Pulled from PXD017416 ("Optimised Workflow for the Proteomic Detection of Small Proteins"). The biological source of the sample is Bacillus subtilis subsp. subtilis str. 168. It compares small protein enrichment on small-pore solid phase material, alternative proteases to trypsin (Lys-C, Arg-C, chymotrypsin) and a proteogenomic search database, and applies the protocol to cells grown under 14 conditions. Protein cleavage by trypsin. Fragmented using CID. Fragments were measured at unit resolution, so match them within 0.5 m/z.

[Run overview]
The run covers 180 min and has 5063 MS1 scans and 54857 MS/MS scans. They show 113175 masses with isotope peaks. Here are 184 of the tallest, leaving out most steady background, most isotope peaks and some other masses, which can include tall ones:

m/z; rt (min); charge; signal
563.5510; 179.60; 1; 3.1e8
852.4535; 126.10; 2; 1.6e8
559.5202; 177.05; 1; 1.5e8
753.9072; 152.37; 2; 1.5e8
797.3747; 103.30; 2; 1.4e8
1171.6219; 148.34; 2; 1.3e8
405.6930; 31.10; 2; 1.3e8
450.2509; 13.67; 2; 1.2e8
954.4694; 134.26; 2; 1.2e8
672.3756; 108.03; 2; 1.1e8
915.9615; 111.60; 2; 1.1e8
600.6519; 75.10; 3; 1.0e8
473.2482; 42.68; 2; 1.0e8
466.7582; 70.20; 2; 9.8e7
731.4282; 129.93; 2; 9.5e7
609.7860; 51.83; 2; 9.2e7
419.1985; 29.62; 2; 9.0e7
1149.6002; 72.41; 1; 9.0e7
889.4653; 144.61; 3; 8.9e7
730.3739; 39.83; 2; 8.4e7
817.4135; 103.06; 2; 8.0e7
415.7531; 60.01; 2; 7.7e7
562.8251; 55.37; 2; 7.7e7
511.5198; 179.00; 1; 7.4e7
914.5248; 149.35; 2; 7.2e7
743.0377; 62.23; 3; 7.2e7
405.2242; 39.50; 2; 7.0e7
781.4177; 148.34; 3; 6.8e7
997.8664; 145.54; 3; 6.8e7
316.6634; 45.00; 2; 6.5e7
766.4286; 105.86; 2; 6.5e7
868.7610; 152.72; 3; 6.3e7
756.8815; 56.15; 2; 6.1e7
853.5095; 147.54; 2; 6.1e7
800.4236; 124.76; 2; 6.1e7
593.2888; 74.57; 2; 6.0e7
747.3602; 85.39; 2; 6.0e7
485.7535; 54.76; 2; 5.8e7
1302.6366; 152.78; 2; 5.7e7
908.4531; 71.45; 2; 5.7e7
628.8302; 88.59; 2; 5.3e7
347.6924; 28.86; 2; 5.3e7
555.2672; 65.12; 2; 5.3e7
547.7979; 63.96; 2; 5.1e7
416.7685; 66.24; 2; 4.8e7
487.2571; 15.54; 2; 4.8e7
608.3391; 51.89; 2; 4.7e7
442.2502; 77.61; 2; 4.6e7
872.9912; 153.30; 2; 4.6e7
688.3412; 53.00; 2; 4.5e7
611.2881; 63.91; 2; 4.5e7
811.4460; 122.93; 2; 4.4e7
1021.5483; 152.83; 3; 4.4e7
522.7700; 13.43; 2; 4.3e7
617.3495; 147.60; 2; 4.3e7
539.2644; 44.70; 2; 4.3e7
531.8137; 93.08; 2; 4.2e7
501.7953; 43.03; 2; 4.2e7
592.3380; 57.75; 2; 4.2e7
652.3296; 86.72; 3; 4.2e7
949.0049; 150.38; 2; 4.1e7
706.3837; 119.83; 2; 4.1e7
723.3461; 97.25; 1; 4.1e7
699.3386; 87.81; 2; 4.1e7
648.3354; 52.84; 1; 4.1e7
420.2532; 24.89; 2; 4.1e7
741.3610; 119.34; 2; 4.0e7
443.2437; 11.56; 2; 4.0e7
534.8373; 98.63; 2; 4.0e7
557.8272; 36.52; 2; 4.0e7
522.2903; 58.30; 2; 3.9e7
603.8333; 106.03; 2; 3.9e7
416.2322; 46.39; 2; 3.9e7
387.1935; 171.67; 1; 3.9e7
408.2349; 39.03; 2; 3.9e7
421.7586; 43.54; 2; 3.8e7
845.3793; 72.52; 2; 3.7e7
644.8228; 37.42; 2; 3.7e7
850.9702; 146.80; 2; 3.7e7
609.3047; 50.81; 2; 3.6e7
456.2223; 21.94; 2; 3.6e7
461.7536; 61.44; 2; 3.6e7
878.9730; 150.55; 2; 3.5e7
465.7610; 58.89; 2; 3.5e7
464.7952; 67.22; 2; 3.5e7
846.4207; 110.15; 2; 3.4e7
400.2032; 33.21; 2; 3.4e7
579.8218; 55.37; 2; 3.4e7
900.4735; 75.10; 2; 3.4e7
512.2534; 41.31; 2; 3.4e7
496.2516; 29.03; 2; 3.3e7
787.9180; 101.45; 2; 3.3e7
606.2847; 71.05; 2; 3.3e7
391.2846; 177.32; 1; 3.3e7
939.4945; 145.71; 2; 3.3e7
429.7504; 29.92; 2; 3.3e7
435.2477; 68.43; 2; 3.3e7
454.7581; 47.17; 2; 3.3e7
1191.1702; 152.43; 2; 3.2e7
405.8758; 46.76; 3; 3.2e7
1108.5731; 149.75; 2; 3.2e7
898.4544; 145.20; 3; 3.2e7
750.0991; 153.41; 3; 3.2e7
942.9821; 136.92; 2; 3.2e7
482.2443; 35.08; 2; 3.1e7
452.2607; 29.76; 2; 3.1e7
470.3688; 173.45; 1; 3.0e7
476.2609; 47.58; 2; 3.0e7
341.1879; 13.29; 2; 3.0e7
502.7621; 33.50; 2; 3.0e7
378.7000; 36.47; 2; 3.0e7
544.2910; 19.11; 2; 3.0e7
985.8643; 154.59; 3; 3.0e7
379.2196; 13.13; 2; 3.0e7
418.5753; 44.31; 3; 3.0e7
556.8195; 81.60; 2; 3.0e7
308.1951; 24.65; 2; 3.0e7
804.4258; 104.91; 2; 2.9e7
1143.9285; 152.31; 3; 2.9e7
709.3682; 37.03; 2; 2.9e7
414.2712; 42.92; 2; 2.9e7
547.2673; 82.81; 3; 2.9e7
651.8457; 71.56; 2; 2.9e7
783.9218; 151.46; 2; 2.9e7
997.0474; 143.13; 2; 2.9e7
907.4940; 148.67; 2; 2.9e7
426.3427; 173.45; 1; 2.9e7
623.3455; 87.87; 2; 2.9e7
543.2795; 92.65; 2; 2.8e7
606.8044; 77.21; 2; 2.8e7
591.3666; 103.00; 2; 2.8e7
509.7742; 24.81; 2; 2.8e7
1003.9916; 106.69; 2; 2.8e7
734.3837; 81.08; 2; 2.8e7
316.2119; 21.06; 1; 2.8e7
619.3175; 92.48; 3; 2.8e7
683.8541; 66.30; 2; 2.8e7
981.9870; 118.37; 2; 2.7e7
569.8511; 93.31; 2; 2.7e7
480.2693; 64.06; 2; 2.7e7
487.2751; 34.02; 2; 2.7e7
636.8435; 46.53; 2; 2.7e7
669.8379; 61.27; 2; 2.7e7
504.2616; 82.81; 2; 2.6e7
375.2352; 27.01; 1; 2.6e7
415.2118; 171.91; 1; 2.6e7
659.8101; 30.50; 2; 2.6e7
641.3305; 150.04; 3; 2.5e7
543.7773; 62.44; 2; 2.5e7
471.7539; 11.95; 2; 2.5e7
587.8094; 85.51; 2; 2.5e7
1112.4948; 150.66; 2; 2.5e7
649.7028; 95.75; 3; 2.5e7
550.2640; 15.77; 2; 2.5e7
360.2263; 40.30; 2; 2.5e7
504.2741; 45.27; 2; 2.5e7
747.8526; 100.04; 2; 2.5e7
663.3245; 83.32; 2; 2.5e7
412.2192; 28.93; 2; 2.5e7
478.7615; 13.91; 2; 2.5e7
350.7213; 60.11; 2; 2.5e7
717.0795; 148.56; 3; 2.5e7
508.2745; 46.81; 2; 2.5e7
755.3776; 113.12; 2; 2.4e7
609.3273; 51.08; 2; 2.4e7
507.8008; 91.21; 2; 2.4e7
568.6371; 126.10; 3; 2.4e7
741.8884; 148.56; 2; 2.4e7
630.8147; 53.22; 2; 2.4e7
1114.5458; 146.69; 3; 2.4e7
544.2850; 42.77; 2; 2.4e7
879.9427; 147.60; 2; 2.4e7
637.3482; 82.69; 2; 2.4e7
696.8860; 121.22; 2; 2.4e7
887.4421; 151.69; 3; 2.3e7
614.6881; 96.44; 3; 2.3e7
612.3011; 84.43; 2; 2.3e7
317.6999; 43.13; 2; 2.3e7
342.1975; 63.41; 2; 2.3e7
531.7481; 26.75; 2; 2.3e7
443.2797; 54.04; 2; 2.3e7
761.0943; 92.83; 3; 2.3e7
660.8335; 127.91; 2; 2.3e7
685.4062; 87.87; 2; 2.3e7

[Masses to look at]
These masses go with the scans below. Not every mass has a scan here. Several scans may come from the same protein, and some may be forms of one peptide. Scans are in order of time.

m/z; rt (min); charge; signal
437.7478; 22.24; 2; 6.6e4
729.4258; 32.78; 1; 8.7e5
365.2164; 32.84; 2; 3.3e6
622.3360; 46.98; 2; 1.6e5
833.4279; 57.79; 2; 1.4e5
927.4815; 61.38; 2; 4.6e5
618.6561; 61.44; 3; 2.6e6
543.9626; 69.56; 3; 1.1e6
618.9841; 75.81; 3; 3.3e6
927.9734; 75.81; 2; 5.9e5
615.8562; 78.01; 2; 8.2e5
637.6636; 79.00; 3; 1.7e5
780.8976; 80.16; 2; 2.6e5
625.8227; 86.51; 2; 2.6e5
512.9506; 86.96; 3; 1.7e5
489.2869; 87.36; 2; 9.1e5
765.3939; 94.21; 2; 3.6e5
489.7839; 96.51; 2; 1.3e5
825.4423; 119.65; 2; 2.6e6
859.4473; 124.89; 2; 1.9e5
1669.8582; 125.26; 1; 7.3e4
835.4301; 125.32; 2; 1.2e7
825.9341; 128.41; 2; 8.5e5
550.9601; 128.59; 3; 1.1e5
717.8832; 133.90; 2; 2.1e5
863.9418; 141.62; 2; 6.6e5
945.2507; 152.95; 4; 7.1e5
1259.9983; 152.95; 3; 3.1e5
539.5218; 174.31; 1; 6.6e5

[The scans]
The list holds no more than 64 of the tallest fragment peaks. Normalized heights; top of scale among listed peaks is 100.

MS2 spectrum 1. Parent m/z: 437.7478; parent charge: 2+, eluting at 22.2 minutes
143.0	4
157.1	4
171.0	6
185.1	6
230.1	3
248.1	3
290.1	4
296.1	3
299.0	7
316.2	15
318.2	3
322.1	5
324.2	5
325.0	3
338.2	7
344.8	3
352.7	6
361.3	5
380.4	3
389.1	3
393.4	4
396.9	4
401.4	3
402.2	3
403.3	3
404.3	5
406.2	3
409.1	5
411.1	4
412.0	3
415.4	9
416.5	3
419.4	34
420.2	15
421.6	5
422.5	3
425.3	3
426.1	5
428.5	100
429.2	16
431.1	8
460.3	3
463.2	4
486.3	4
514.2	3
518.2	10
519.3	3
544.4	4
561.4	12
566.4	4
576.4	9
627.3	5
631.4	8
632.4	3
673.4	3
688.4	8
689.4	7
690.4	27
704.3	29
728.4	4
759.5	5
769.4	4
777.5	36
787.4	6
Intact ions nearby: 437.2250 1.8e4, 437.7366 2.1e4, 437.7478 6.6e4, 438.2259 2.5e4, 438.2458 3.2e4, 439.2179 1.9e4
Fragment assignments:
- 248.1: y2
- 361.3: y3
- 460.3: y4
- 561.4: y5
- 690.4: y6
- 777.5: y7
- 185.1: b2
- 514.2: b5
- 627.3: b6
- 728.4: b7
- 230.1: y2-18
- 544.4: y5-17
- 673.4: y6-17
- 759.5: y7-18
- 296.1: b3-18
- 157.1: a2
- 428.5: precursor-18(2+)
Ranked matches:
* PSETVLTK [very strong, 99%]
Protein: Acetate kinase (ackA, P37877)

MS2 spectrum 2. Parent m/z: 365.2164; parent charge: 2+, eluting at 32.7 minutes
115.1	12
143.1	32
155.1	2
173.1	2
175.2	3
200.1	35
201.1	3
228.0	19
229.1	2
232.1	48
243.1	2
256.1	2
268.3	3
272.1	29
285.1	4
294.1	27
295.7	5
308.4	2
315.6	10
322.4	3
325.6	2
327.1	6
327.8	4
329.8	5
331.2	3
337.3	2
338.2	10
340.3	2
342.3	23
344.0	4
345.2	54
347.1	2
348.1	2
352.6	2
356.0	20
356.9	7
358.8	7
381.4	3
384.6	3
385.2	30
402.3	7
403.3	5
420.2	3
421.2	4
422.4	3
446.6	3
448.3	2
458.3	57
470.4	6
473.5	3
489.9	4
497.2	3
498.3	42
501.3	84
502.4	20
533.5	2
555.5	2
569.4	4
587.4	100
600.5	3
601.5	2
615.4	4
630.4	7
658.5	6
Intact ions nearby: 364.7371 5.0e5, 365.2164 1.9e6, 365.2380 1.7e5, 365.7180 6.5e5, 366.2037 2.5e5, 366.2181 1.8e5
Fragment assignments:
- 175.2: y1
- 232.1: y2
- 345.2: y3
- 458.3: y4
- 587.4: y5
- 294.1: y5(2+)
- 143.1: b2
- 272.1: b3
- 385.2: b4
- 498.3: b5
- 569.4: y5-18
- 115.1: a2
- 356.0: precursor-18(2+)
Ranked matches:
* AAELLGR [very strong, 99%]
Protein: Acetate kinase (ackA, P37877)

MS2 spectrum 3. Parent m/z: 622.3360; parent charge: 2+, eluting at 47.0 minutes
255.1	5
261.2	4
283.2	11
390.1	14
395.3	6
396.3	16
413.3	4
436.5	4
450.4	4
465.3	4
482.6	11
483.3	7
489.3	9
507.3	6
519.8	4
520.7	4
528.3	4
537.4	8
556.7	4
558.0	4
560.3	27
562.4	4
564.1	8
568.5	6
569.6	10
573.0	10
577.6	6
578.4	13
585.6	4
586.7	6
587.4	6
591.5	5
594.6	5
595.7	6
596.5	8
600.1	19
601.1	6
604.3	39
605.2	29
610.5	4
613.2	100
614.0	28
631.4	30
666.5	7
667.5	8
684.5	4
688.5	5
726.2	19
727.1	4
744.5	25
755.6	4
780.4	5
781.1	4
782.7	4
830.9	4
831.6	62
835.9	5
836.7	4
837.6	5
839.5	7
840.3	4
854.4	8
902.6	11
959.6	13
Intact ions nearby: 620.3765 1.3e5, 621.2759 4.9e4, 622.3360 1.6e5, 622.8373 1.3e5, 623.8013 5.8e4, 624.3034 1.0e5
Fragment assignments:
- 261.2: y3
- 390.1: y4
- 489.3: y5
- 560.3: y6
- 631.4: y7
- 744.5: y8
- 831.6: y9
- 902.6: y10
- 959.6: y11
- 537.4: y12(2+)
- 413.3: b5
- 684.5: b8
- 755.6: b9
- 854.4: b10
- 395.3: b5-18
- 396.3: b5-17
- 483.3: b6-17
- 666.5: b8-18
- 667.5: b8-17
- 837.6: b10-17
Ranked matches:
* LGNGASIAAVEGGK [very strong, 99%]
Protein: Acetate kinase (ackA, P37877)

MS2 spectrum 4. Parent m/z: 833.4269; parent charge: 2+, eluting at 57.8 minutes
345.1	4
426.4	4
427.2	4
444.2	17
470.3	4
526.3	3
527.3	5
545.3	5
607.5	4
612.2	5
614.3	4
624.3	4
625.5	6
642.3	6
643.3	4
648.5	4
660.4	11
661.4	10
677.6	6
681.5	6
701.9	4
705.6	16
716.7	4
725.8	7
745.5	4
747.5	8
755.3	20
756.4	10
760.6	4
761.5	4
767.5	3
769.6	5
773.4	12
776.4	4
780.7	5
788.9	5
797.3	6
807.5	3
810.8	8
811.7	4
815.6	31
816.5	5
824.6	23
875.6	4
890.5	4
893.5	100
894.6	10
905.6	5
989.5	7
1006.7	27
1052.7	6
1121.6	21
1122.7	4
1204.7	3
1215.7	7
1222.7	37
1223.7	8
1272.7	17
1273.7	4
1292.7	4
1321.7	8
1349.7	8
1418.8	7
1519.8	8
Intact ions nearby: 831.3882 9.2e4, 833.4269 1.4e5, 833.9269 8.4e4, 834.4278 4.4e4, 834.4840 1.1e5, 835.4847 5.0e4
Fragment assignments:
- 681.5: y6
- 893.5: y8
- 1006.7: y9
- 1121.6: y10
- 1222.7: y11
- 776.4: y14(2+)
- 345.1: b3
- 444.2: b4
- 545.3: b5
- 660.4: b6
- 773.4: b7
- 1349.7: b12
- 1519.8: b14
- 470.3: y5-17
- 875.6: y8-18
- 1204.7: y11-18
- 426.4: b4-18
- 427.2: b4-17
- 527.3: b5-18
- 642.3: b6-18
- 755.3: b7-18
- 745.5: a7
- 824.6: precursor-18(2+)
- 894.6: y8+i
- 1122.7: y10+i
- 1223.7: y11+i
Ranked matches:
* NTEVTDIPDH(+57.02)AVAVK [weak, 50%]
* NTEVTDIPD(+57.02)HAVAVK [very weak, 20%]
* other [very weak, 30%]
The doubt is over which residue is modified.
Protein: Acetate kinase (ackA, P37877), if the peptide is right

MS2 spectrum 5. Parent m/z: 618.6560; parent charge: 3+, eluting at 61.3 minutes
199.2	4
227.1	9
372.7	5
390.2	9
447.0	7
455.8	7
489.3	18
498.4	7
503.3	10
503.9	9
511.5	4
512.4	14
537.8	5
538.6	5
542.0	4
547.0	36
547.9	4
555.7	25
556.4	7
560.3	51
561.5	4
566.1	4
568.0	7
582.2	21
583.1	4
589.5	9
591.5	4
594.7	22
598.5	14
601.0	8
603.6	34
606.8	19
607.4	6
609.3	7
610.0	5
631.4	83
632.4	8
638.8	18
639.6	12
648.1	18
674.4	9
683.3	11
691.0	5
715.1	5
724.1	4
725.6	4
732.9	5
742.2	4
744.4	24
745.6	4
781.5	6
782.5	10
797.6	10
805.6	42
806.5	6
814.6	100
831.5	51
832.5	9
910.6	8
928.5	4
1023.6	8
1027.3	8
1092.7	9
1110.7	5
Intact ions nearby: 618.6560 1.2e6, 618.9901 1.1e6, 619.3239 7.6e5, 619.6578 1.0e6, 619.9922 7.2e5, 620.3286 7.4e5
Against scan 3, this peptide measures about 610.29 Da heavier. Recurring here: that scan's y4, y5, y6, y7, y8 and y9. Shifted by that mass: scan 3's b5 to 1023.6 (b10 here).
Fragment assignments:
- 390.2: y4
- 489.3: y5
- 560.3: y6
- 631.4: y7
- 744.4: y8
- 372.7: y8(2+)
- 831.5: y9
- 691.0: y15(2+)
- 814.6: y17(2+)
- 227.1: b2
- 781.5: b7
- 1023.6: b10
- 512.4: b10(2+)
- 1110.7: b11
- 555.7: b11(2+)
- 648.1: b13(2+)
- 683.3: b14(2+)
- 732.9: b15(2+)
- 797.6: b16(2+)
- 805.6: y17-18(2+)
- 503.3: b10-18(2+)
- 547.0: b11-18(2+)
- 603.6: b12-18(2+)
- 638.8: b13-18(2+)
- 674.4: b14-18(2+)
- 199.2: a2
- 561.5: y6+i
- 632.4: y7+i
- 832.5: y9+i
Ranked matches:
* LISC(+57.02)HLGNGASIAAVEGGK [very strong, 99%]
Protein: Acetate kinase (ackA, P37877)

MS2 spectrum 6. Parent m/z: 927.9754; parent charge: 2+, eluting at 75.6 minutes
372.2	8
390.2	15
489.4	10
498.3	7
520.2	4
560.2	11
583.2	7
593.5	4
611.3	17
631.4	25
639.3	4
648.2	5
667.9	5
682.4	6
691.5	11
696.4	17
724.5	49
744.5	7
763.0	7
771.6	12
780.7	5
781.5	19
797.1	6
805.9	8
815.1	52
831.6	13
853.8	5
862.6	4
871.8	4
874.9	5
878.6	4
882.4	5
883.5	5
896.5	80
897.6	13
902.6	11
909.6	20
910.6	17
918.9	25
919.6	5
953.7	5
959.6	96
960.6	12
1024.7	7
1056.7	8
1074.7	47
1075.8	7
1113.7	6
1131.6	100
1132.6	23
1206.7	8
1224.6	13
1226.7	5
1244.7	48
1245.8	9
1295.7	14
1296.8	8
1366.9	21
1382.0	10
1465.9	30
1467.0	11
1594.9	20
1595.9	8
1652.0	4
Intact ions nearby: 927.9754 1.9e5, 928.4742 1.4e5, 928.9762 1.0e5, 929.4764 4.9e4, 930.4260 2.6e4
Against scan 5, the neutral mass is about 0.99 Da heavier. Recurring here: scan 5's b7, y4, y5, y7, y8, y9 and y17(2+).
Fragment assignments:
- 390.2: y4
- 489.4: y5
- 631.4: y7
- 744.5: y8
- 831.6: y9
- 902.6: y10
- 959.6: y11
- 1074.7: y12
- 1131.6: y13
- 1244.7: y14
- 1382.0: y15
- 691.5: y15(2+)
- 771.6: y16(2+)
- 815.1: y17(2+)
- 871.8: y18(2+)
- 611.3: b5
- 724.5: b6
- 781.5: b7
- 896.5: b8
- 1024.7: b10
- 1224.6: b12
- 1295.7: b13
- 1465.9: b15
- 1594.9: b16
- 1652.0: b17
- 372.2: y4-18
- 1056.7: y12-18
- 1113.7: y13-18
- 1226.7: y14-18
- 682.4: y15-18(2+)
- 805.9: y17-18(2+)
- 862.6: y18-18(2+)
- 593.5: b5-18
- 878.6: b8-18
- 1206.7: b12-18
- 696.4: a6
- 918.9: precursor-18(2+)
- 897.6: b8+i
- 960.6: y11+i
- 1075.8: y12+i
- 1132.6: y13+i
- 1245.8: y14+i
- 1296.8: b13+i
- 1467.0: b15+i
- 1595.9: b16+i
Ranked matches:
* LISC(+57.02)HLGN(+0.98)GASIAAVEGGK [very strong, 99%]
Protein: Acetate kinase (ackA, P37877)

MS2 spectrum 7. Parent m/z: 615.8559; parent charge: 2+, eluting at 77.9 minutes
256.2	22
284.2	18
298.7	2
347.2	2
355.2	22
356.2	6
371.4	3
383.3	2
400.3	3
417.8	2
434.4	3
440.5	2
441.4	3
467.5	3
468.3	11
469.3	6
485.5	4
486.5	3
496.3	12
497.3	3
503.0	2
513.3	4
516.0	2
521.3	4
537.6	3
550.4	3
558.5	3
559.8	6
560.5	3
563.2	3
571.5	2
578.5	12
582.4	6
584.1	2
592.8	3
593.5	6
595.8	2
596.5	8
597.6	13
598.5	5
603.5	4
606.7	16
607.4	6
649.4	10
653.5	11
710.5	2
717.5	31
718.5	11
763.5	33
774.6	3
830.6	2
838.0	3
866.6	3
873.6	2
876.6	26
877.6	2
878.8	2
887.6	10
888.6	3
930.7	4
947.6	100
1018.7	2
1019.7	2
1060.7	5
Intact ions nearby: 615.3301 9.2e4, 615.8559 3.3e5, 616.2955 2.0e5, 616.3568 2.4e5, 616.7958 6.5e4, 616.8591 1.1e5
Fragment assignments:
- 347.2: y3
- 434.4: y4
- 521.3: y5
- 578.5: y6
- 649.4: y7
- 763.5: y8
- 876.6: y9
- 947.6: y10
- 1060.7: y11
- 284.2: b2
- 355.2: b3
- 468.3: b4
- 582.4: b5
- 653.5: b6
- 710.5: b7
- 560.5: y6-18
- 866.6: b9-18
- 256.2: a2
- 440.5: a4
- 356.2: b3+i
- 877.6: y9+i
Ranked matches:
* (+57.02)-IIAINAGSSSLK [strong, 85%]
* other [very weak, 15%]
Protein: Acetate kinase (ackA, P37877)

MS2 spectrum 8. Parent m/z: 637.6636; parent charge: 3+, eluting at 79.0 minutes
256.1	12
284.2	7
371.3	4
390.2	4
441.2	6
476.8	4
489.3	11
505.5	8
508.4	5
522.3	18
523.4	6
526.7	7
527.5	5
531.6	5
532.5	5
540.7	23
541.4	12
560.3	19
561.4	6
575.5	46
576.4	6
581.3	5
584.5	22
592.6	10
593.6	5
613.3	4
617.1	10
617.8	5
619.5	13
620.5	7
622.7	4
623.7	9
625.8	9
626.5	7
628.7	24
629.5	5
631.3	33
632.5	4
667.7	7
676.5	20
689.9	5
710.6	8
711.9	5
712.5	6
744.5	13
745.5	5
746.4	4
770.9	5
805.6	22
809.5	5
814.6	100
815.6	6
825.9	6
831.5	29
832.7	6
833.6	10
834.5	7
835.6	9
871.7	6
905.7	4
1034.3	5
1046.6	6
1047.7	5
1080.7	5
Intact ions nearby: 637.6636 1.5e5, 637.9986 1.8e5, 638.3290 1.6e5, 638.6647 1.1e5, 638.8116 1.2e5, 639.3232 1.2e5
Relative to scan 5, the neutral mass is about 57.02 Da heavier. The peaks in common include that scan's y4, y5, y6, y7, y8, y9 and y17(2+). Moved by the same mass, divided by the ion's charge: that scan's b2 to 284.2, b10 to 1080.7, b10(2+) to 540.7, b11(2+) to 584.5, b13(2+) to 676.5.
Fragment assignments:
- 390.2: y4
- 489.3: y5
- 560.3: y6
- 631.3: y7
- 744.5: y8
- 831.5: y9
- 770.9: y16(2+)
- 814.6: y17(2+)
- 284.2: b2
- 371.3: b3
- 476.8: b8(2+)
- 1080.7: b10
- 540.7: b10(2+)
- 584.5: b11(2+)
- 676.5: b13(2+)
- 711.9: b14(2+)
- 805.6: y17-18(2+)
- 575.5: b11-18(2+)
- 256.1: a2
- 561.4: y6+i
- 632.5: y7+i
- 745.5: y8+i
Ranked matches:
* (+57.02)-LISC(+57.02)HLGNGASIAAVEGGK [moderate, 65%]
* other [very weak, 35%]
Protein: Acetate kinase (ackA, P37877), if the peptide is right

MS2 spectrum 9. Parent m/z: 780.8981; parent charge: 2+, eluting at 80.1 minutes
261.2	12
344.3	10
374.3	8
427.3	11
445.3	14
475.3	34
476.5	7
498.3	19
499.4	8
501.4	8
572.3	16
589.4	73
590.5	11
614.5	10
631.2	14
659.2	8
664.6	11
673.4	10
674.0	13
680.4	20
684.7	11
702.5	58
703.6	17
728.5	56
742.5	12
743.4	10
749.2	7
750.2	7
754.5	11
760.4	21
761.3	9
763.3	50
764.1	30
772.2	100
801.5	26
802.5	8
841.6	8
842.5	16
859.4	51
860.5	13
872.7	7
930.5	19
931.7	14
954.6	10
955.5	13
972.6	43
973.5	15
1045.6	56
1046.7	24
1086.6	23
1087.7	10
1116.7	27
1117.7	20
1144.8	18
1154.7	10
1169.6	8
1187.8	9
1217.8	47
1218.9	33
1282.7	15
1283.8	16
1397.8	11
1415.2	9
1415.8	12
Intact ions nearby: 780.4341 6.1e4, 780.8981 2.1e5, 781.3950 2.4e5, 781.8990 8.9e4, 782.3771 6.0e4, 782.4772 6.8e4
Fragment assignments:
- 261.2: y2
- 374.3: y3
- 475.3: y4
- 589.4: y5
- 702.5: y6
- 801.5: y7
- 930.5: y8
- 1045.6: y9
- 1116.7: y10
- 1217.8: y11
- 673.4: y12(2+)
- 344.3: b3
- 445.3: b4
- 631.2: b6
- 760.4: b7
- 859.4: b8
- 972.6: b9
- 1086.6: b10
- 1187.8: b11
- 572.3: y5-17
- 664.6: y12-18(2+)
- 427.3: b4-18
- 498.3: b5-18
- 841.6: b8-18
- 842.5: b8-17
- 954.6: b9-18
- 955.5: b9-17
- 1169.6: b11-18
- 1282.7: b12-18
- 772.2: precursor-18(2+)
- 476.5: y4+i
- 590.5: y5+i
- 703.6: y6+i
- 761.3: b7+i
- 802.5: y7+i
- 860.5: b8+i
- 931.7: y8+i
- 973.5: b9+i
- 1046.7: y9+i
- 1087.7: b10+i
- 1117.7: y10+i
- 1218.9: y11+i
Ranked matches:
* (+57.02)-TGQTADEVLNTLNK [moderate, 70%]
* other [very weak, 30%]
Protein: Acetate kinase (ackA, P37877), if the peptide is right

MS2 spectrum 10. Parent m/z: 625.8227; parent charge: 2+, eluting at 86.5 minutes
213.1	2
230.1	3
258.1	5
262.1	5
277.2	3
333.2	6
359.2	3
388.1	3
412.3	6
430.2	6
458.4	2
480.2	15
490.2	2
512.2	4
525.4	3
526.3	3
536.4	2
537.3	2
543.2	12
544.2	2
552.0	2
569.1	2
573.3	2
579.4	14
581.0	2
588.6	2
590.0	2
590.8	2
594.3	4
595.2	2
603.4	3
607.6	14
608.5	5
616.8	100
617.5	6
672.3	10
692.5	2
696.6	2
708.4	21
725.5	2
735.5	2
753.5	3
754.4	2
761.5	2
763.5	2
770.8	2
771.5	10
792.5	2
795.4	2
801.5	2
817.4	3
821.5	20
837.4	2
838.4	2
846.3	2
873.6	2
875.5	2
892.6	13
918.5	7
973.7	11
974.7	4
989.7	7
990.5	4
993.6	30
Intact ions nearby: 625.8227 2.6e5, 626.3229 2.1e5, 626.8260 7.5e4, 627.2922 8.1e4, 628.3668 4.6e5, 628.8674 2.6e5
Fragment assignments:
- 262.1: y2
- 333.2: y3
- 480.2: y4
- 579.4: y5
- 708.4: y6
- 821.5: y7
- 892.6: y8
- 993.6: y9
- 258.1: b2
- 359.2: b3
- 430.2: b4
- 543.2: b5
- 672.3: b6
- 771.5: b7
- 918.5: b8
- 989.7: b9
- 875.5: y8-17
- 412.3: b4-18
- 525.4: b5-18
- 753.5: b7-18
- 230.1: a2
- 616.8: precursor-18(2+)
- 544.2: b5+i
- 754.4: b7-18+i
- 990.5: b9+i
Ranked matches:
* (+57.02)-AETALEVFASR [weak, 60%]
* AE(+57.02)TALEVFASR [very weak, 10%]
* other [very weak, 30%]
The doubt is over which residue is modified.
Protein: Acetate kinase (ackA, P37877), if the peptide is right

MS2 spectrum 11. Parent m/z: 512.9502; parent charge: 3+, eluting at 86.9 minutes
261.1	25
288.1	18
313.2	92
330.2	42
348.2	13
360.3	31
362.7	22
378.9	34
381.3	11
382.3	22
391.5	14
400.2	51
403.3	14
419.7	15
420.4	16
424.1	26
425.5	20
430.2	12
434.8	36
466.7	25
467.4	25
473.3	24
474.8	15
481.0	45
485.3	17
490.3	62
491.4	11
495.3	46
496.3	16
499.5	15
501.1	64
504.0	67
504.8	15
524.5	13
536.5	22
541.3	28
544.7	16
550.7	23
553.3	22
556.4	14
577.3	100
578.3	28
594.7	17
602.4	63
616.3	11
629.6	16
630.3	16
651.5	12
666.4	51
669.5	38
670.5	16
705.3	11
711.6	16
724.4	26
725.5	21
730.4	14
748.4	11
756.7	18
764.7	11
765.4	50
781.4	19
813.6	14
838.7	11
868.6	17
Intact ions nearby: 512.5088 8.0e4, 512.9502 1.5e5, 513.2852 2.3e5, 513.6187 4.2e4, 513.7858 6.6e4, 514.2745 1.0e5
Fragment assignments:
- 288.1: y2
- 403.3: y3
- 490.3: y4
- 577.3: y5
- 724.4: y6
- 781.4: y7
- 391.5: y7(2+)
- 868.6: y8
- 434.8: y8(2+)
- 499.5: b5
- 556.4: b6
- 669.5: b7
- 378.9: b8(2+)
- 813.6: b9
- 481.0: b10(2+)
- 524.5: b11(2+)
- 578.3: y5+i
- 670.5: b7+i
Ranked matches:
* KSGLLGISGFSSDLR [very strong, 99%]
Protein: Acetate kinase (ackA, P37877)

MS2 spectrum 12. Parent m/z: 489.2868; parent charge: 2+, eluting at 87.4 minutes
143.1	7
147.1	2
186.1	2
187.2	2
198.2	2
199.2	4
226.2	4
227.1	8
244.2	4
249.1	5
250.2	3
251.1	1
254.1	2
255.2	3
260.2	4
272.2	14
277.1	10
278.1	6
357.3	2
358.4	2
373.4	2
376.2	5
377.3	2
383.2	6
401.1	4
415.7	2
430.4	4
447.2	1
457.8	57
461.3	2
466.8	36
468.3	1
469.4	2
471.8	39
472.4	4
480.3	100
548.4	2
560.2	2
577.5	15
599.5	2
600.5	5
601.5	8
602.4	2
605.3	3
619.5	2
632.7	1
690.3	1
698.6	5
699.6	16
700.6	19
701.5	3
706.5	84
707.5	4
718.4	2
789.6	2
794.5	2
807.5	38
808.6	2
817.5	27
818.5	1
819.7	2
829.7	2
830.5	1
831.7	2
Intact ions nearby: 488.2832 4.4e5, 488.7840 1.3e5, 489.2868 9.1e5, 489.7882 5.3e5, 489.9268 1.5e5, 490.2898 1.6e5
Fragment assignments:
- 147.1: y1
- 260.2: y2
- 430.4: y4
- 577.5: y5
- 706.5: y6
- 807.5: y7
- 272.2: b2
- 548.4: b4
- 605.3: b5
- 383.2: b3-18
- 143.1: a1
- 244.2: a2
- 480.3: precursor-18(2+)
- 707.5: y6+i
- 808.6: y7+i
Ranked matches:
* (+57.02)-LTEFGIIK [moderate, 75%]
* other [very weak, 25%]
Protein: Acetate kinase (ackA, P37877), if the peptide is right

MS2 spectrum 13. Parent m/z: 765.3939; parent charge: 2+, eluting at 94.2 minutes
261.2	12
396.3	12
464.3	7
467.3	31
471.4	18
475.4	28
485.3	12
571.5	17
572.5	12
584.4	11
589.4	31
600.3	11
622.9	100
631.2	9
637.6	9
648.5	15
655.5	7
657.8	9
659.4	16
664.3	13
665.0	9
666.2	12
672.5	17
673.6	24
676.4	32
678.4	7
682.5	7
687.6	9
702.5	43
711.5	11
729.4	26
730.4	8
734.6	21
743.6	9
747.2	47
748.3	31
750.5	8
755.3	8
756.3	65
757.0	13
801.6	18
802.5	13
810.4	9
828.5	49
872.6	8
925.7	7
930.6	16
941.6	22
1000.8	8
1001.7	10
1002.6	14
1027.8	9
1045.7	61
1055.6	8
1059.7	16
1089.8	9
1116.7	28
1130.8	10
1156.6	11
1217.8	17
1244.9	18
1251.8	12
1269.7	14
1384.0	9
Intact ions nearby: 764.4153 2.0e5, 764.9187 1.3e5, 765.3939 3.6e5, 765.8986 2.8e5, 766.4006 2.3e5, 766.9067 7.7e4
Fragment assignments:
- 261.2: y2
- 475.4: y4
- 589.4: y5
- 702.5: y6
- 801.6: y7
- 930.6: y8
- 1045.7: y9
- 1116.7: y10
- 1217.8: y11
- 673.6: y12(2+)
- 485.3: b5
- 600.3: b6
- 729.4: b7
- 828.5: b8
- 941.6: b9
- 1055.6: b10
- 1156.6: b11
- 1269.7: b12
- 571.5: y5-18
- 396.3: b4-18
- 467.3: b5-18
- 711.5: b7-18
- 810.4: b8-18
- 1251.8: b12-18
- 756.3: precursor-18(2+)
- 730.4: b7+i
Ranked matches:
* (+26.02)-TGQTADEVLNTLNK [strong, 85%]
* other [very weak, 15%]
Protein: Acetate kinase (ackA, P37877)

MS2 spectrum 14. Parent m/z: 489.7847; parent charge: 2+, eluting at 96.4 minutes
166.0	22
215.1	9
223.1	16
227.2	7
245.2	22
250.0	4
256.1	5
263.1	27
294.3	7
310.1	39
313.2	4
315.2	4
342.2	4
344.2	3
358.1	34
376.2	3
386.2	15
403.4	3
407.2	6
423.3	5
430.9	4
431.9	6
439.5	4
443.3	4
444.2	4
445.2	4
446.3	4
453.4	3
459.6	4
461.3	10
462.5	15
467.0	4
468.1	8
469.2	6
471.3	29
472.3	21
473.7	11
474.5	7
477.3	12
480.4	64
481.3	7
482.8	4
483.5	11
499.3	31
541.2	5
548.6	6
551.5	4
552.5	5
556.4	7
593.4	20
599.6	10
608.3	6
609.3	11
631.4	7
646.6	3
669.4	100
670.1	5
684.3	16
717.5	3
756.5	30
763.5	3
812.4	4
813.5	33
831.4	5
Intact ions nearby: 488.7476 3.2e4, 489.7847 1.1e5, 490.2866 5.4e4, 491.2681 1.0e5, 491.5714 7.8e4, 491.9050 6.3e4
Compared with scan 11, this peptide measures about 558.27 Da lighter. The peaks in common include scan 11's b5, b6, b7 and b9. Moved by the same mass: scan 11's y6 to 166.0 (y1 here), y7 to 223.1 (y2 here), y8 to 310.1 (y3 here).
Fragment assignments:
- 166.0: y1
- 223.1: y2
- 310.1: y3
- 423.3: y4
- 480.4: y5
- 593.4: y6
- 763.5: y8
- 386.2: b4
- 499.3: b5
- 556.4: b6
- 669.4: b7
- 756.5: b8
- 813.5: b9
- 256.1: b3-17
- 245.2: a3
- 471.3: a5
Ranked matches:
* KSGLLGISGF [very strong, 99%]
Protein: Acetate kinase (ackA, P37877)

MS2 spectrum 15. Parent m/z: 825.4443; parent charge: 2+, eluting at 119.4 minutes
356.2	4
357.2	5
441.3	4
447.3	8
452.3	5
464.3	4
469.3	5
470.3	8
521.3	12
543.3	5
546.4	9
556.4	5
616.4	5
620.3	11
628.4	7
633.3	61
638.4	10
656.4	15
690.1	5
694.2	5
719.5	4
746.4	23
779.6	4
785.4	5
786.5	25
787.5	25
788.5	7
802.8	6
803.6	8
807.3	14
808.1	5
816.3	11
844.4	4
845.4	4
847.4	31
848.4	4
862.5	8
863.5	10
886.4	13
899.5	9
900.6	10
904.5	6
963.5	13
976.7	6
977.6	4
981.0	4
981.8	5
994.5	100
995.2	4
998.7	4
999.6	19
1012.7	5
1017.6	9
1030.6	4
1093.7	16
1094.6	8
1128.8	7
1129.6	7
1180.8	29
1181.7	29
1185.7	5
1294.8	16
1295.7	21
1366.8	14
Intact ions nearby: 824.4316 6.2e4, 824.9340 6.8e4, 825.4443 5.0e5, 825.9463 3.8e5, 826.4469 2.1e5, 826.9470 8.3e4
Fragment assignments:
- 447.3: y4
- 546.4: y5
- 633.3: y6
- 746.4: y7
- 847.4: y8
- 994.5: y9
- 1093.7: y10
- 1180.8: y11
- 1295.7: y12
- 1366.8: y13
- 470.3: b5
- 656.4: b7
- 904.5: b9
- 1017.6: b10
- 616.4: y6-17
- 452.3: b5-18
- 638.4: b7-18
- 785.4: b8-18
- 999.6: b10-18
- 1185.7: b12-18
- 628.4: a7
- 816.3: precursor-18(2+)
- 848.4: y8+i
- 1094.6: y10+i
Ranked matches:
* IGIADSVFTISVNGEK [very strong, 99%]
Protein: Acetate kinase (ackA, P37877)

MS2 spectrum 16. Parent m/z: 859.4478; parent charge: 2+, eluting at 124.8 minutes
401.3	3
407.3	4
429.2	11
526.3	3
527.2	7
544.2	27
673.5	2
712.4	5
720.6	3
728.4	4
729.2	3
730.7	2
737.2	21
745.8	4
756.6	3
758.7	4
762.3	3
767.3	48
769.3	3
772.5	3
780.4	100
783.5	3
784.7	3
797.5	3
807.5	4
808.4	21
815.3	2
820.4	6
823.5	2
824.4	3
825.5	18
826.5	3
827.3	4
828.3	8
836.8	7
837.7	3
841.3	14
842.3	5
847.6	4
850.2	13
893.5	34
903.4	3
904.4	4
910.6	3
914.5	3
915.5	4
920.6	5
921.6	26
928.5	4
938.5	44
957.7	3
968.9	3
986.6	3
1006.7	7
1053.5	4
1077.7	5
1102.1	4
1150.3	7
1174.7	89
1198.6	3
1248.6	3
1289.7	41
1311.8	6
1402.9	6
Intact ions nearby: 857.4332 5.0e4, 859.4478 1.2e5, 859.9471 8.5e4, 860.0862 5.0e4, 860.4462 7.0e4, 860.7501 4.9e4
Fragment assignments:
- 407.3: y3
- 780.4: y6
- 893.5: y7
- 1006.7: y8
- 1077.7: y9
- 1174.7: y10
- 1289.7: y11
- 1402.9: y12
- 429.2: b4
- 544.2: b5
- 712.4: b7
- 825.5: b8
- 938.5: b9
- 1198.6: b11
- 1311.8: b12
- 526.3: b5-18
- 527.2: b5-17
- 807.5: b8-18
- 808.4: b8-17
- 920.6: b9-18
- 921.6: b9-17
- 401.3: a4
- 797.5: a8
- 850.2: precursor-18(2+)
- 826.5: b8+i
Ranked matches:
* (+57.02)-SGNIDPALIPYIMEK [weak, 60%]
* other [weak, 40%]
Protein: Acetate kinase (ackA, P37877), if the peptide is right

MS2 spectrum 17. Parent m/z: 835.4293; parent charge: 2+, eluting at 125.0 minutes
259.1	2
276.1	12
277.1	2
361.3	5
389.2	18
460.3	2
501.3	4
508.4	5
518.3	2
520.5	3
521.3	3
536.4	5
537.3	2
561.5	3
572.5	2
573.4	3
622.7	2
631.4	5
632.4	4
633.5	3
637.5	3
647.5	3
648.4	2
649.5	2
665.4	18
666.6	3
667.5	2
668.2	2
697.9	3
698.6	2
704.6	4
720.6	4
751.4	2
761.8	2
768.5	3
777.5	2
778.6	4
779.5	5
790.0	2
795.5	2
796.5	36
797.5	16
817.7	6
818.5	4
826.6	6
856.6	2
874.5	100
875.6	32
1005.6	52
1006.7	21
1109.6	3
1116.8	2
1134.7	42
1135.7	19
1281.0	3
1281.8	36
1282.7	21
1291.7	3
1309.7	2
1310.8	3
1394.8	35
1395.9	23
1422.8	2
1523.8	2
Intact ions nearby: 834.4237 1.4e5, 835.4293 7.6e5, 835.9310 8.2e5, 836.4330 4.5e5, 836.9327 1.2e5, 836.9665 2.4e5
Relative to scan 1, the neutral mass is about 795.36 Da heavier. Shared peaks include that scan's y5 and y7. Shifted by that mass: that scan's b5 to 1309.7 (b11 here), b6 to 1422.8 (b12 here), b7 to 1523.8 (b13 here).
Fragment assignments:
- 561.5: y5
- 777.5: y7
- 874.5: y8
- 1005.6: y9
- 1134.7: y10
- 1281.8: y11
- 1394.8: y12
- 697.9: y12(2+)
- 276.1: b2
- 536.4: b4
- 665.4: b5
- 796.5: b6
- 1109.6: b9
- 1309.7: b11
- 1422.8: b12
- 1523.8: b13
- 856.6: y8-18
- 1116.8: y10-18
- 518.3: b4-18
- 647.5: b5-18
- 778.6: b6-18
- 779.5: b6-17
- 1291.7: b11-18
- 508.4: a4
- 637.5: a5
- 768.5: a6
- 389.2: b3 or y7(2+)
- 826.6: precursor-18(2+)
- 797.5: b6+i
- 875.6: y8+i
- 1006.7: y9+i
- 1135.7: y10+i
- 1282.7: y11+i
- 1395.9: y12+i
Ranked matches:
* FQLFEMPSETVLTK [very strong, 99%]
Protein: Acetate kinase (ackA, P37877)

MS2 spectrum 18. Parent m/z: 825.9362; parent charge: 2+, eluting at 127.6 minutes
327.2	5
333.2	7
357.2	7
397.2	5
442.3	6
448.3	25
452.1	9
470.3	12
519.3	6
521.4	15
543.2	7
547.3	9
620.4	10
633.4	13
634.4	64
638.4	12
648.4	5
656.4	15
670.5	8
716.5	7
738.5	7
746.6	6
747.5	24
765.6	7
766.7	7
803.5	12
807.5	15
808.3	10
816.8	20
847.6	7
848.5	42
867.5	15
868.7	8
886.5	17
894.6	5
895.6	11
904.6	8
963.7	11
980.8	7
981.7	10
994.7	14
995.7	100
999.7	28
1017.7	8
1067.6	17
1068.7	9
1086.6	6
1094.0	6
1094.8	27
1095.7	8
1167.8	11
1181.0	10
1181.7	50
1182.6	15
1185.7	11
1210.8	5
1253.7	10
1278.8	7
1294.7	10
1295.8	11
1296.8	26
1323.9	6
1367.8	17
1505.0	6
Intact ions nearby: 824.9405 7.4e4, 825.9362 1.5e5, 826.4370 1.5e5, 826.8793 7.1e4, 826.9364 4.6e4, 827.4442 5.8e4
Against scan 15, the neutral mass is about 0.98 Da heavier. Shared peaks include that scan's b5, b7, b9 and b10.
Fragment assignments:
- 333.2: y3
- 448.3: y4
- 547.3: y5
- 634.4: y6
- 747.5: y7
- 848.5: y8
- 995.7: y9
- 1094.8: y10
- 1181.7: y11
- 1296.8: y12
- 1367.8: y13
- 470.3: b5
- 656.4: b7
- 803.5: b8
- 904.6: b9
- 1017.7: b10
- 1505.0: b15
- 1278.8: y12-18
- 638.4: b7-18
- 886.5: b9-18
- 999.7: b10-18
- 1086.6: b11-18
- 1185.7: b12-18
- 327.2: a4
- 442.3: a5
- 1095.7: y10+i
- 1182.6: y11+i
Ranked matches:
* IGIADSVFTISVN(+0.98)GEK [very strong, 98%]
Protein: Acetate kinase (ackA, P37877)

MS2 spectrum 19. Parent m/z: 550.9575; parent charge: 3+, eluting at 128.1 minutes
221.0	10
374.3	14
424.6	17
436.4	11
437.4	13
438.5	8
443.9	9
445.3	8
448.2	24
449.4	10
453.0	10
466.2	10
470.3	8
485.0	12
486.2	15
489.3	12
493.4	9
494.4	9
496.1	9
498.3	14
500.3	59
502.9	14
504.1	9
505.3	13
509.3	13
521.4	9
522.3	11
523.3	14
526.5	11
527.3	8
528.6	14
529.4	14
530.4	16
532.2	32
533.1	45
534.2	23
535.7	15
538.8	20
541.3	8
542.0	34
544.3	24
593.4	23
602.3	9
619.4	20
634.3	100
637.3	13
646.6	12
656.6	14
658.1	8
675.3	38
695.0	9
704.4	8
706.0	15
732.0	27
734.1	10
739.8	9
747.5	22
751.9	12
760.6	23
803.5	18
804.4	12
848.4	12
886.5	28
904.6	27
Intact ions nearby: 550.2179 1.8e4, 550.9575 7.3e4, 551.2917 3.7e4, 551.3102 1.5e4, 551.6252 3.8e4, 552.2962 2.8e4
Same neutral mass as scan 18, in a different charge state. The peaks in common include scan 18's b5, b8, b9, y4, y6, y7 and y8.
Fragment assignments:
- 448.2: y4
- 634.3: y6
- 747.5: y7
- 848.4: y8
- 498.3: y9(2+)
- 470.3: b5
- 803.5: b8
- 904.6: b9
- 453.0: b9(2+)
- 509.3: b10(2+)
- 602.3: b12(2+)
- 886.5: b9-18
- 500.3: b10-18(2+)
- 804.4: b8+i
Ranked matches:
* IGIADSVFTISVN(+0.98)GEK [strong, 85%]
* other [very weak, 15%]
Protein: Acetate kinase (ackA, P37877)

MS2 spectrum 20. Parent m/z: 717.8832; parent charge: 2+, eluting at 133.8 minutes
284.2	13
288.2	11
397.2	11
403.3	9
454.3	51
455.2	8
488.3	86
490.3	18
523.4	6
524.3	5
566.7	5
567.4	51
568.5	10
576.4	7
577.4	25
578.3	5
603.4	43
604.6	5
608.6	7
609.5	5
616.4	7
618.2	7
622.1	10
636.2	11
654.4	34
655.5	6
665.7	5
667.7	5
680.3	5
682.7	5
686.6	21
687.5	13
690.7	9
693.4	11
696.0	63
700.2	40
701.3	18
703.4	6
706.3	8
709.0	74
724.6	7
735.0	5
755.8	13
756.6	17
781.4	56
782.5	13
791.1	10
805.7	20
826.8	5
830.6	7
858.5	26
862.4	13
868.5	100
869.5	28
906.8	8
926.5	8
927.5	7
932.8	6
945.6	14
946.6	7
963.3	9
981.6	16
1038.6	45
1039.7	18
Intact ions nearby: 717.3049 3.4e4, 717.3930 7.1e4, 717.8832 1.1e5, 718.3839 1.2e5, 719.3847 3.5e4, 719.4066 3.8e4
Relative to scan 11, this peptide measures about 102.08 Da lighter. Recurring here: scan 11's y2, y3, y4, y5, y7 and y8. Shifted by that mass: that scan's b5 to 397.2 (b4 here), b6 to 454.3 (b5 here), b7 to 567.4 (b6 here).
Fragment assignments:
- 288.2: y2
- 403.3: y3
- 490.3: y4
- 577.4: y5
- 781.4: y7
- 868.5: y8
- 981.6: y9
- 1038.6: y10
- 576.4: y11(2+)
- 284.2: b3
- 397.2: b4
- 454.3: b5
- 567.4: b6
- 654.4: b7
- 858.5: b9
- 945.6: b10
- 706.3: y6-18
- 693.4: b8-18
- 830.6: a9
- 709.0: precursor-18(2+)
- 455.2: b5+i
- 568.5: b6+i
- 578.3: y5+i
- 655.5: b7+i
- 782.5: y7+i
- 869.5: y8+i
- 946.6: b10+i
- 1039.7: y10+i
Ranked matches:
* (+26.02)-SGLLGISGFSSDLR [strong, 90%]
Protein: Acetate kinase (ackA, P37877)

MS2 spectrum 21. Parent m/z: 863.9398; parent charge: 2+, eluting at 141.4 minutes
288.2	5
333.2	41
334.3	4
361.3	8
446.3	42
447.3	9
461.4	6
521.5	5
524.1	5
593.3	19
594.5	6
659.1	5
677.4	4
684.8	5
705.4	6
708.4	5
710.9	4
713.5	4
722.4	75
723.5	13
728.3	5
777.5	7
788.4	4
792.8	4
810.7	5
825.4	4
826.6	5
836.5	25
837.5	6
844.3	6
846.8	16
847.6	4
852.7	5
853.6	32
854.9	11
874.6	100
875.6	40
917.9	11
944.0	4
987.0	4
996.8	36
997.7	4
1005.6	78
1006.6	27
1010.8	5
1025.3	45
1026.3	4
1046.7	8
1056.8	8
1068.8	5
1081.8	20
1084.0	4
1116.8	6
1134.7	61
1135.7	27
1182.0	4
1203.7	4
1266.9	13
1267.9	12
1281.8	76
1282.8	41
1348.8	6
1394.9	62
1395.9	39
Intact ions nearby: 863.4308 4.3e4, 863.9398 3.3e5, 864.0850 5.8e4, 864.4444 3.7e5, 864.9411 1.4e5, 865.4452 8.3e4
Against scan 17, the neutral mass is about 57.02 Da heavier. The peaks in common include scan 17's y7, y8, y9, y10, y11 and y12. Moved by the same mass: that scan's b2 to 333.2, b4 to 593.3, b5 to 722.4, b6 to 853.6.
Fragment assignments:
- 361.3: y3
- 777.5: y7
- 874.6: y8
- 1005.6: y9
- 1134.7: y10
- 1281.8: y11
- 1394.9: y12
- 333.2: b2
- 446.3: b3
- 593.3: b4
- 722.4: b5
- 853.6: b6
- 705.4: b5-17
- 836.5: b6-17
- 1348.8: b11-18
- 825.4: a6
- 854.9: precursor-18(2+)
- 447.3: b3+i
- 594.5: b4+i
- 723.5: b5+i
- 837.5: b6-17+i
- 875.6: y8+i
- 1006.6: y9+i
- 1135.7: y10+i
- 1282.8: y11+i
- 1395.9: y12+i
Ranked matches:
* (+57.02)-FQLFEMPSETVLTK [moderate, 70%]
* other [very weak, 30%]
Protein: Acetate kinase (ackA, P37877), if the peptide is right

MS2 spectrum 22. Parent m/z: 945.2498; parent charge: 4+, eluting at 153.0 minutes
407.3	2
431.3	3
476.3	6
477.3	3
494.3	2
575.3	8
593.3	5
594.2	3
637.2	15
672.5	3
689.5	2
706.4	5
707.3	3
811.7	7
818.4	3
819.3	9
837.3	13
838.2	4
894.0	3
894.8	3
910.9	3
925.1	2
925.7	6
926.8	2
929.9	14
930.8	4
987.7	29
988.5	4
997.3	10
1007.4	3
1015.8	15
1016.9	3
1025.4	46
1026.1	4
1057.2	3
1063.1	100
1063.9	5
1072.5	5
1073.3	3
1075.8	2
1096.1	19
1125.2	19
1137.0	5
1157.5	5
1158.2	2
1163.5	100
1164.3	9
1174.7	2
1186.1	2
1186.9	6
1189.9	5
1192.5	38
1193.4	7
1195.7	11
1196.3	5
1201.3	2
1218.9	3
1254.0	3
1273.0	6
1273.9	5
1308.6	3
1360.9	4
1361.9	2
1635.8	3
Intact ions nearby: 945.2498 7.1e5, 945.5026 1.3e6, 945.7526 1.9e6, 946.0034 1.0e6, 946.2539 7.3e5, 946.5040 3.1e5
Fragment assignments:
- 811.7: y8
- 925.7: y9
- 1273.0: y12
- 637.2: y12(2+)
- 837.3: y16(2+)
- 1015.8: y19(2+)
- 1137.0: y21(2+)
- 407.3: b3
- 494.3: b4
- 593.3: b5
- 706.4: b6
- 1635.8: b14
- 997.3: b17(2+)
- 1254.0: b22(2+)
- 476.3: b4-18
- 575.3: b5-18
- 1360.9: b12-18
- 1063.1: y29(3+) or y10
- 707.3: b6+i
- 926.8: y9+i
- 1273.9: y12+i
- 1361.9: b12-18+i
Ranked matches:
* (+57.02)-FSDSVLLTDETIKEIEDISELAPLHNPANIVGIK [moderate, 70%]
* other [very weak, 30%]
Protein: Acetate kinase (ackA, P37877), if the peptide is right

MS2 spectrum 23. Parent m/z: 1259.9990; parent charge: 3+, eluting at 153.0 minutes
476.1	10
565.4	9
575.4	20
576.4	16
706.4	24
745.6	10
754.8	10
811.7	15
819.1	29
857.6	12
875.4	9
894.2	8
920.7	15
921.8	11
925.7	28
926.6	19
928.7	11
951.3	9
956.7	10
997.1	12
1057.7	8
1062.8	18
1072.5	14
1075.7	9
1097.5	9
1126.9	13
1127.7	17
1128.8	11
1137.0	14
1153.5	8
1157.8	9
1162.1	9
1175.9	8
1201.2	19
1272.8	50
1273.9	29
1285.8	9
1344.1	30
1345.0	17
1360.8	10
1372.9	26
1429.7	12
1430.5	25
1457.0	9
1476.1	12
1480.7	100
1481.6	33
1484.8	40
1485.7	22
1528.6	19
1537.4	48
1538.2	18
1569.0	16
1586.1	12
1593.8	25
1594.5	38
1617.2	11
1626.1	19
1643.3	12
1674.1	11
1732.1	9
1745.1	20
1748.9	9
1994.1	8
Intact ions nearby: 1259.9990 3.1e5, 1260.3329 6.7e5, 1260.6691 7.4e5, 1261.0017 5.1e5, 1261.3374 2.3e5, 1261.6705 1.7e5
Fragment assignments:
- 811.7: y8
- 925.7: y9
- 1062.8: y10
- 1175.9: y11
- 1272.8: y12
- 1344.1: y13
- 1457.0: y14
- 1586.1: y15
- 951.3: y18(2+)
- 1072.5: y20(2+)
- 1137.0: y21(2+)
- 1480.7: y27(2+)
- 1593.8: y29(2+)
- 1643.3: y30(2+)
- 706.4: b6
- 920.7: b8
- 1748.9: b15
- 875.4: b15(2+)
- 997.1: b17(2+)
- 1097.5: b19(2+)
- 1157.8: y11-18
- 1127.7: y21-18(2+)
- 575.4: b5-18
- 1360.8: b12-18
- 565.4: a5
- 921.8: b8+i
- 926.6: y9+i
- 1273.9: y12+i
- 1345.0: y13+i
Ranked matches:
* (+57.02)-FSDSVLLTDETIKEIEDISELAPLHNPANIVGIK [moderate, 65%]
* other [very weak, 35%]
Protein: Acetate kinase (ackA, P37877), if the peptide is right

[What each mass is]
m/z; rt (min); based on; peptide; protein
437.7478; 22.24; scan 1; PSETVLTK; ackA
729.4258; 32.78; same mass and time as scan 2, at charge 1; AAELLGR; ackA
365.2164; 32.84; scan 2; AAELLGR; ackA
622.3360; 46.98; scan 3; LGNGASIAAVEGGK; ackA
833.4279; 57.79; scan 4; NTEVTDIPDH(+57.02)AVAVK (only a guess); ackA, if the peptide is right
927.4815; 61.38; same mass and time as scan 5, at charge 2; LISC(+57.02)HLGNGASIAAVEGGK; ackA
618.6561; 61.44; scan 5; LISC(+57.02)HLGNGASIAAVEGGK; ackA
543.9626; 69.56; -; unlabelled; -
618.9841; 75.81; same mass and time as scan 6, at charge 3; LISC(+57.02)HLGN(+0.98)GASIAAVEGGK; ackA
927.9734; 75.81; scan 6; LISC(+57.02)HLGN(+0.98)GASIAAVEGGK; ackA
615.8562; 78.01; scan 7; (+57.02)-IIAINAGSSSLK; ackA
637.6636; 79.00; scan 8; (+57.02)-LISC(+57.02)HLGNGASIAAVEGGK (uncertain); ackA, if the peptide is right
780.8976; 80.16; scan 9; (+57.02)-TGQTADEVLNTLNK (uncertain); ackA, if the peptide is right
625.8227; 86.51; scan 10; (+57.02)-AETALEVFASR (uncertain); ackA, if the peptide is right
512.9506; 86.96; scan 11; KSGLLGISGFSSDLR; ackA
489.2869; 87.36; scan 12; (+57.02)-LTEFGIIK (uncertain); ackA, if the peptide is right
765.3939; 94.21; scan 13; (+26.02)-TGQTADEVLNTLNK; ackA
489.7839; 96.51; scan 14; KSGLLGISGF; ackA
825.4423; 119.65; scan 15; IGIADSVFTISVNGEK; ackA
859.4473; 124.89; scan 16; (+57.02)-SGNIDPALIPYIMEK (uncertain); ackA, if the peptide is right
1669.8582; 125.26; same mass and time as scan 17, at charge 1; FQLFEMPSETVLTK; ackA
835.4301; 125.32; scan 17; FQLFEMPSETVLTK; ackA
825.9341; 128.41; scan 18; IGIADSVFTISVN(+0.98)GEK; ackA
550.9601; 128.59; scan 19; IGIADSVFTISVN(+0.98)GEK; ackA
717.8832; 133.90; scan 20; (+26.02)-SGLLGISGFSSDLR; ackA
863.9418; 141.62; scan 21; (+57.02)-FQLFEMPSETVLTK (uncertain); ackA, if the peptide is right
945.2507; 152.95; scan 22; (+57.02)-FSDSVLLTDETIKEIEDISELAPLHNPANIVGIK (uncertain); ackA, if the peptide is right
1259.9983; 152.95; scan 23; (+57.02)-FSDSVLLTDETIKEIEDISELAPLHNPANIVGIK (uncertain); ackA, if the peptide is right
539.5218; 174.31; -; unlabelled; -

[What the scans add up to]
- Scans 1, 2, 3, 5, 6, 7, 11, 13, 14, 15, 17, 18, 19 and 20: 11 peptides of Acetate kinase (ackA, P37877). These scans cover residues 4-29, 35-50, 189-195, 202-220 and 255-283 of its 395 residues. Scans 4, 8, 9, 10, 12, 16, 21, 22 and 23 may belong here too.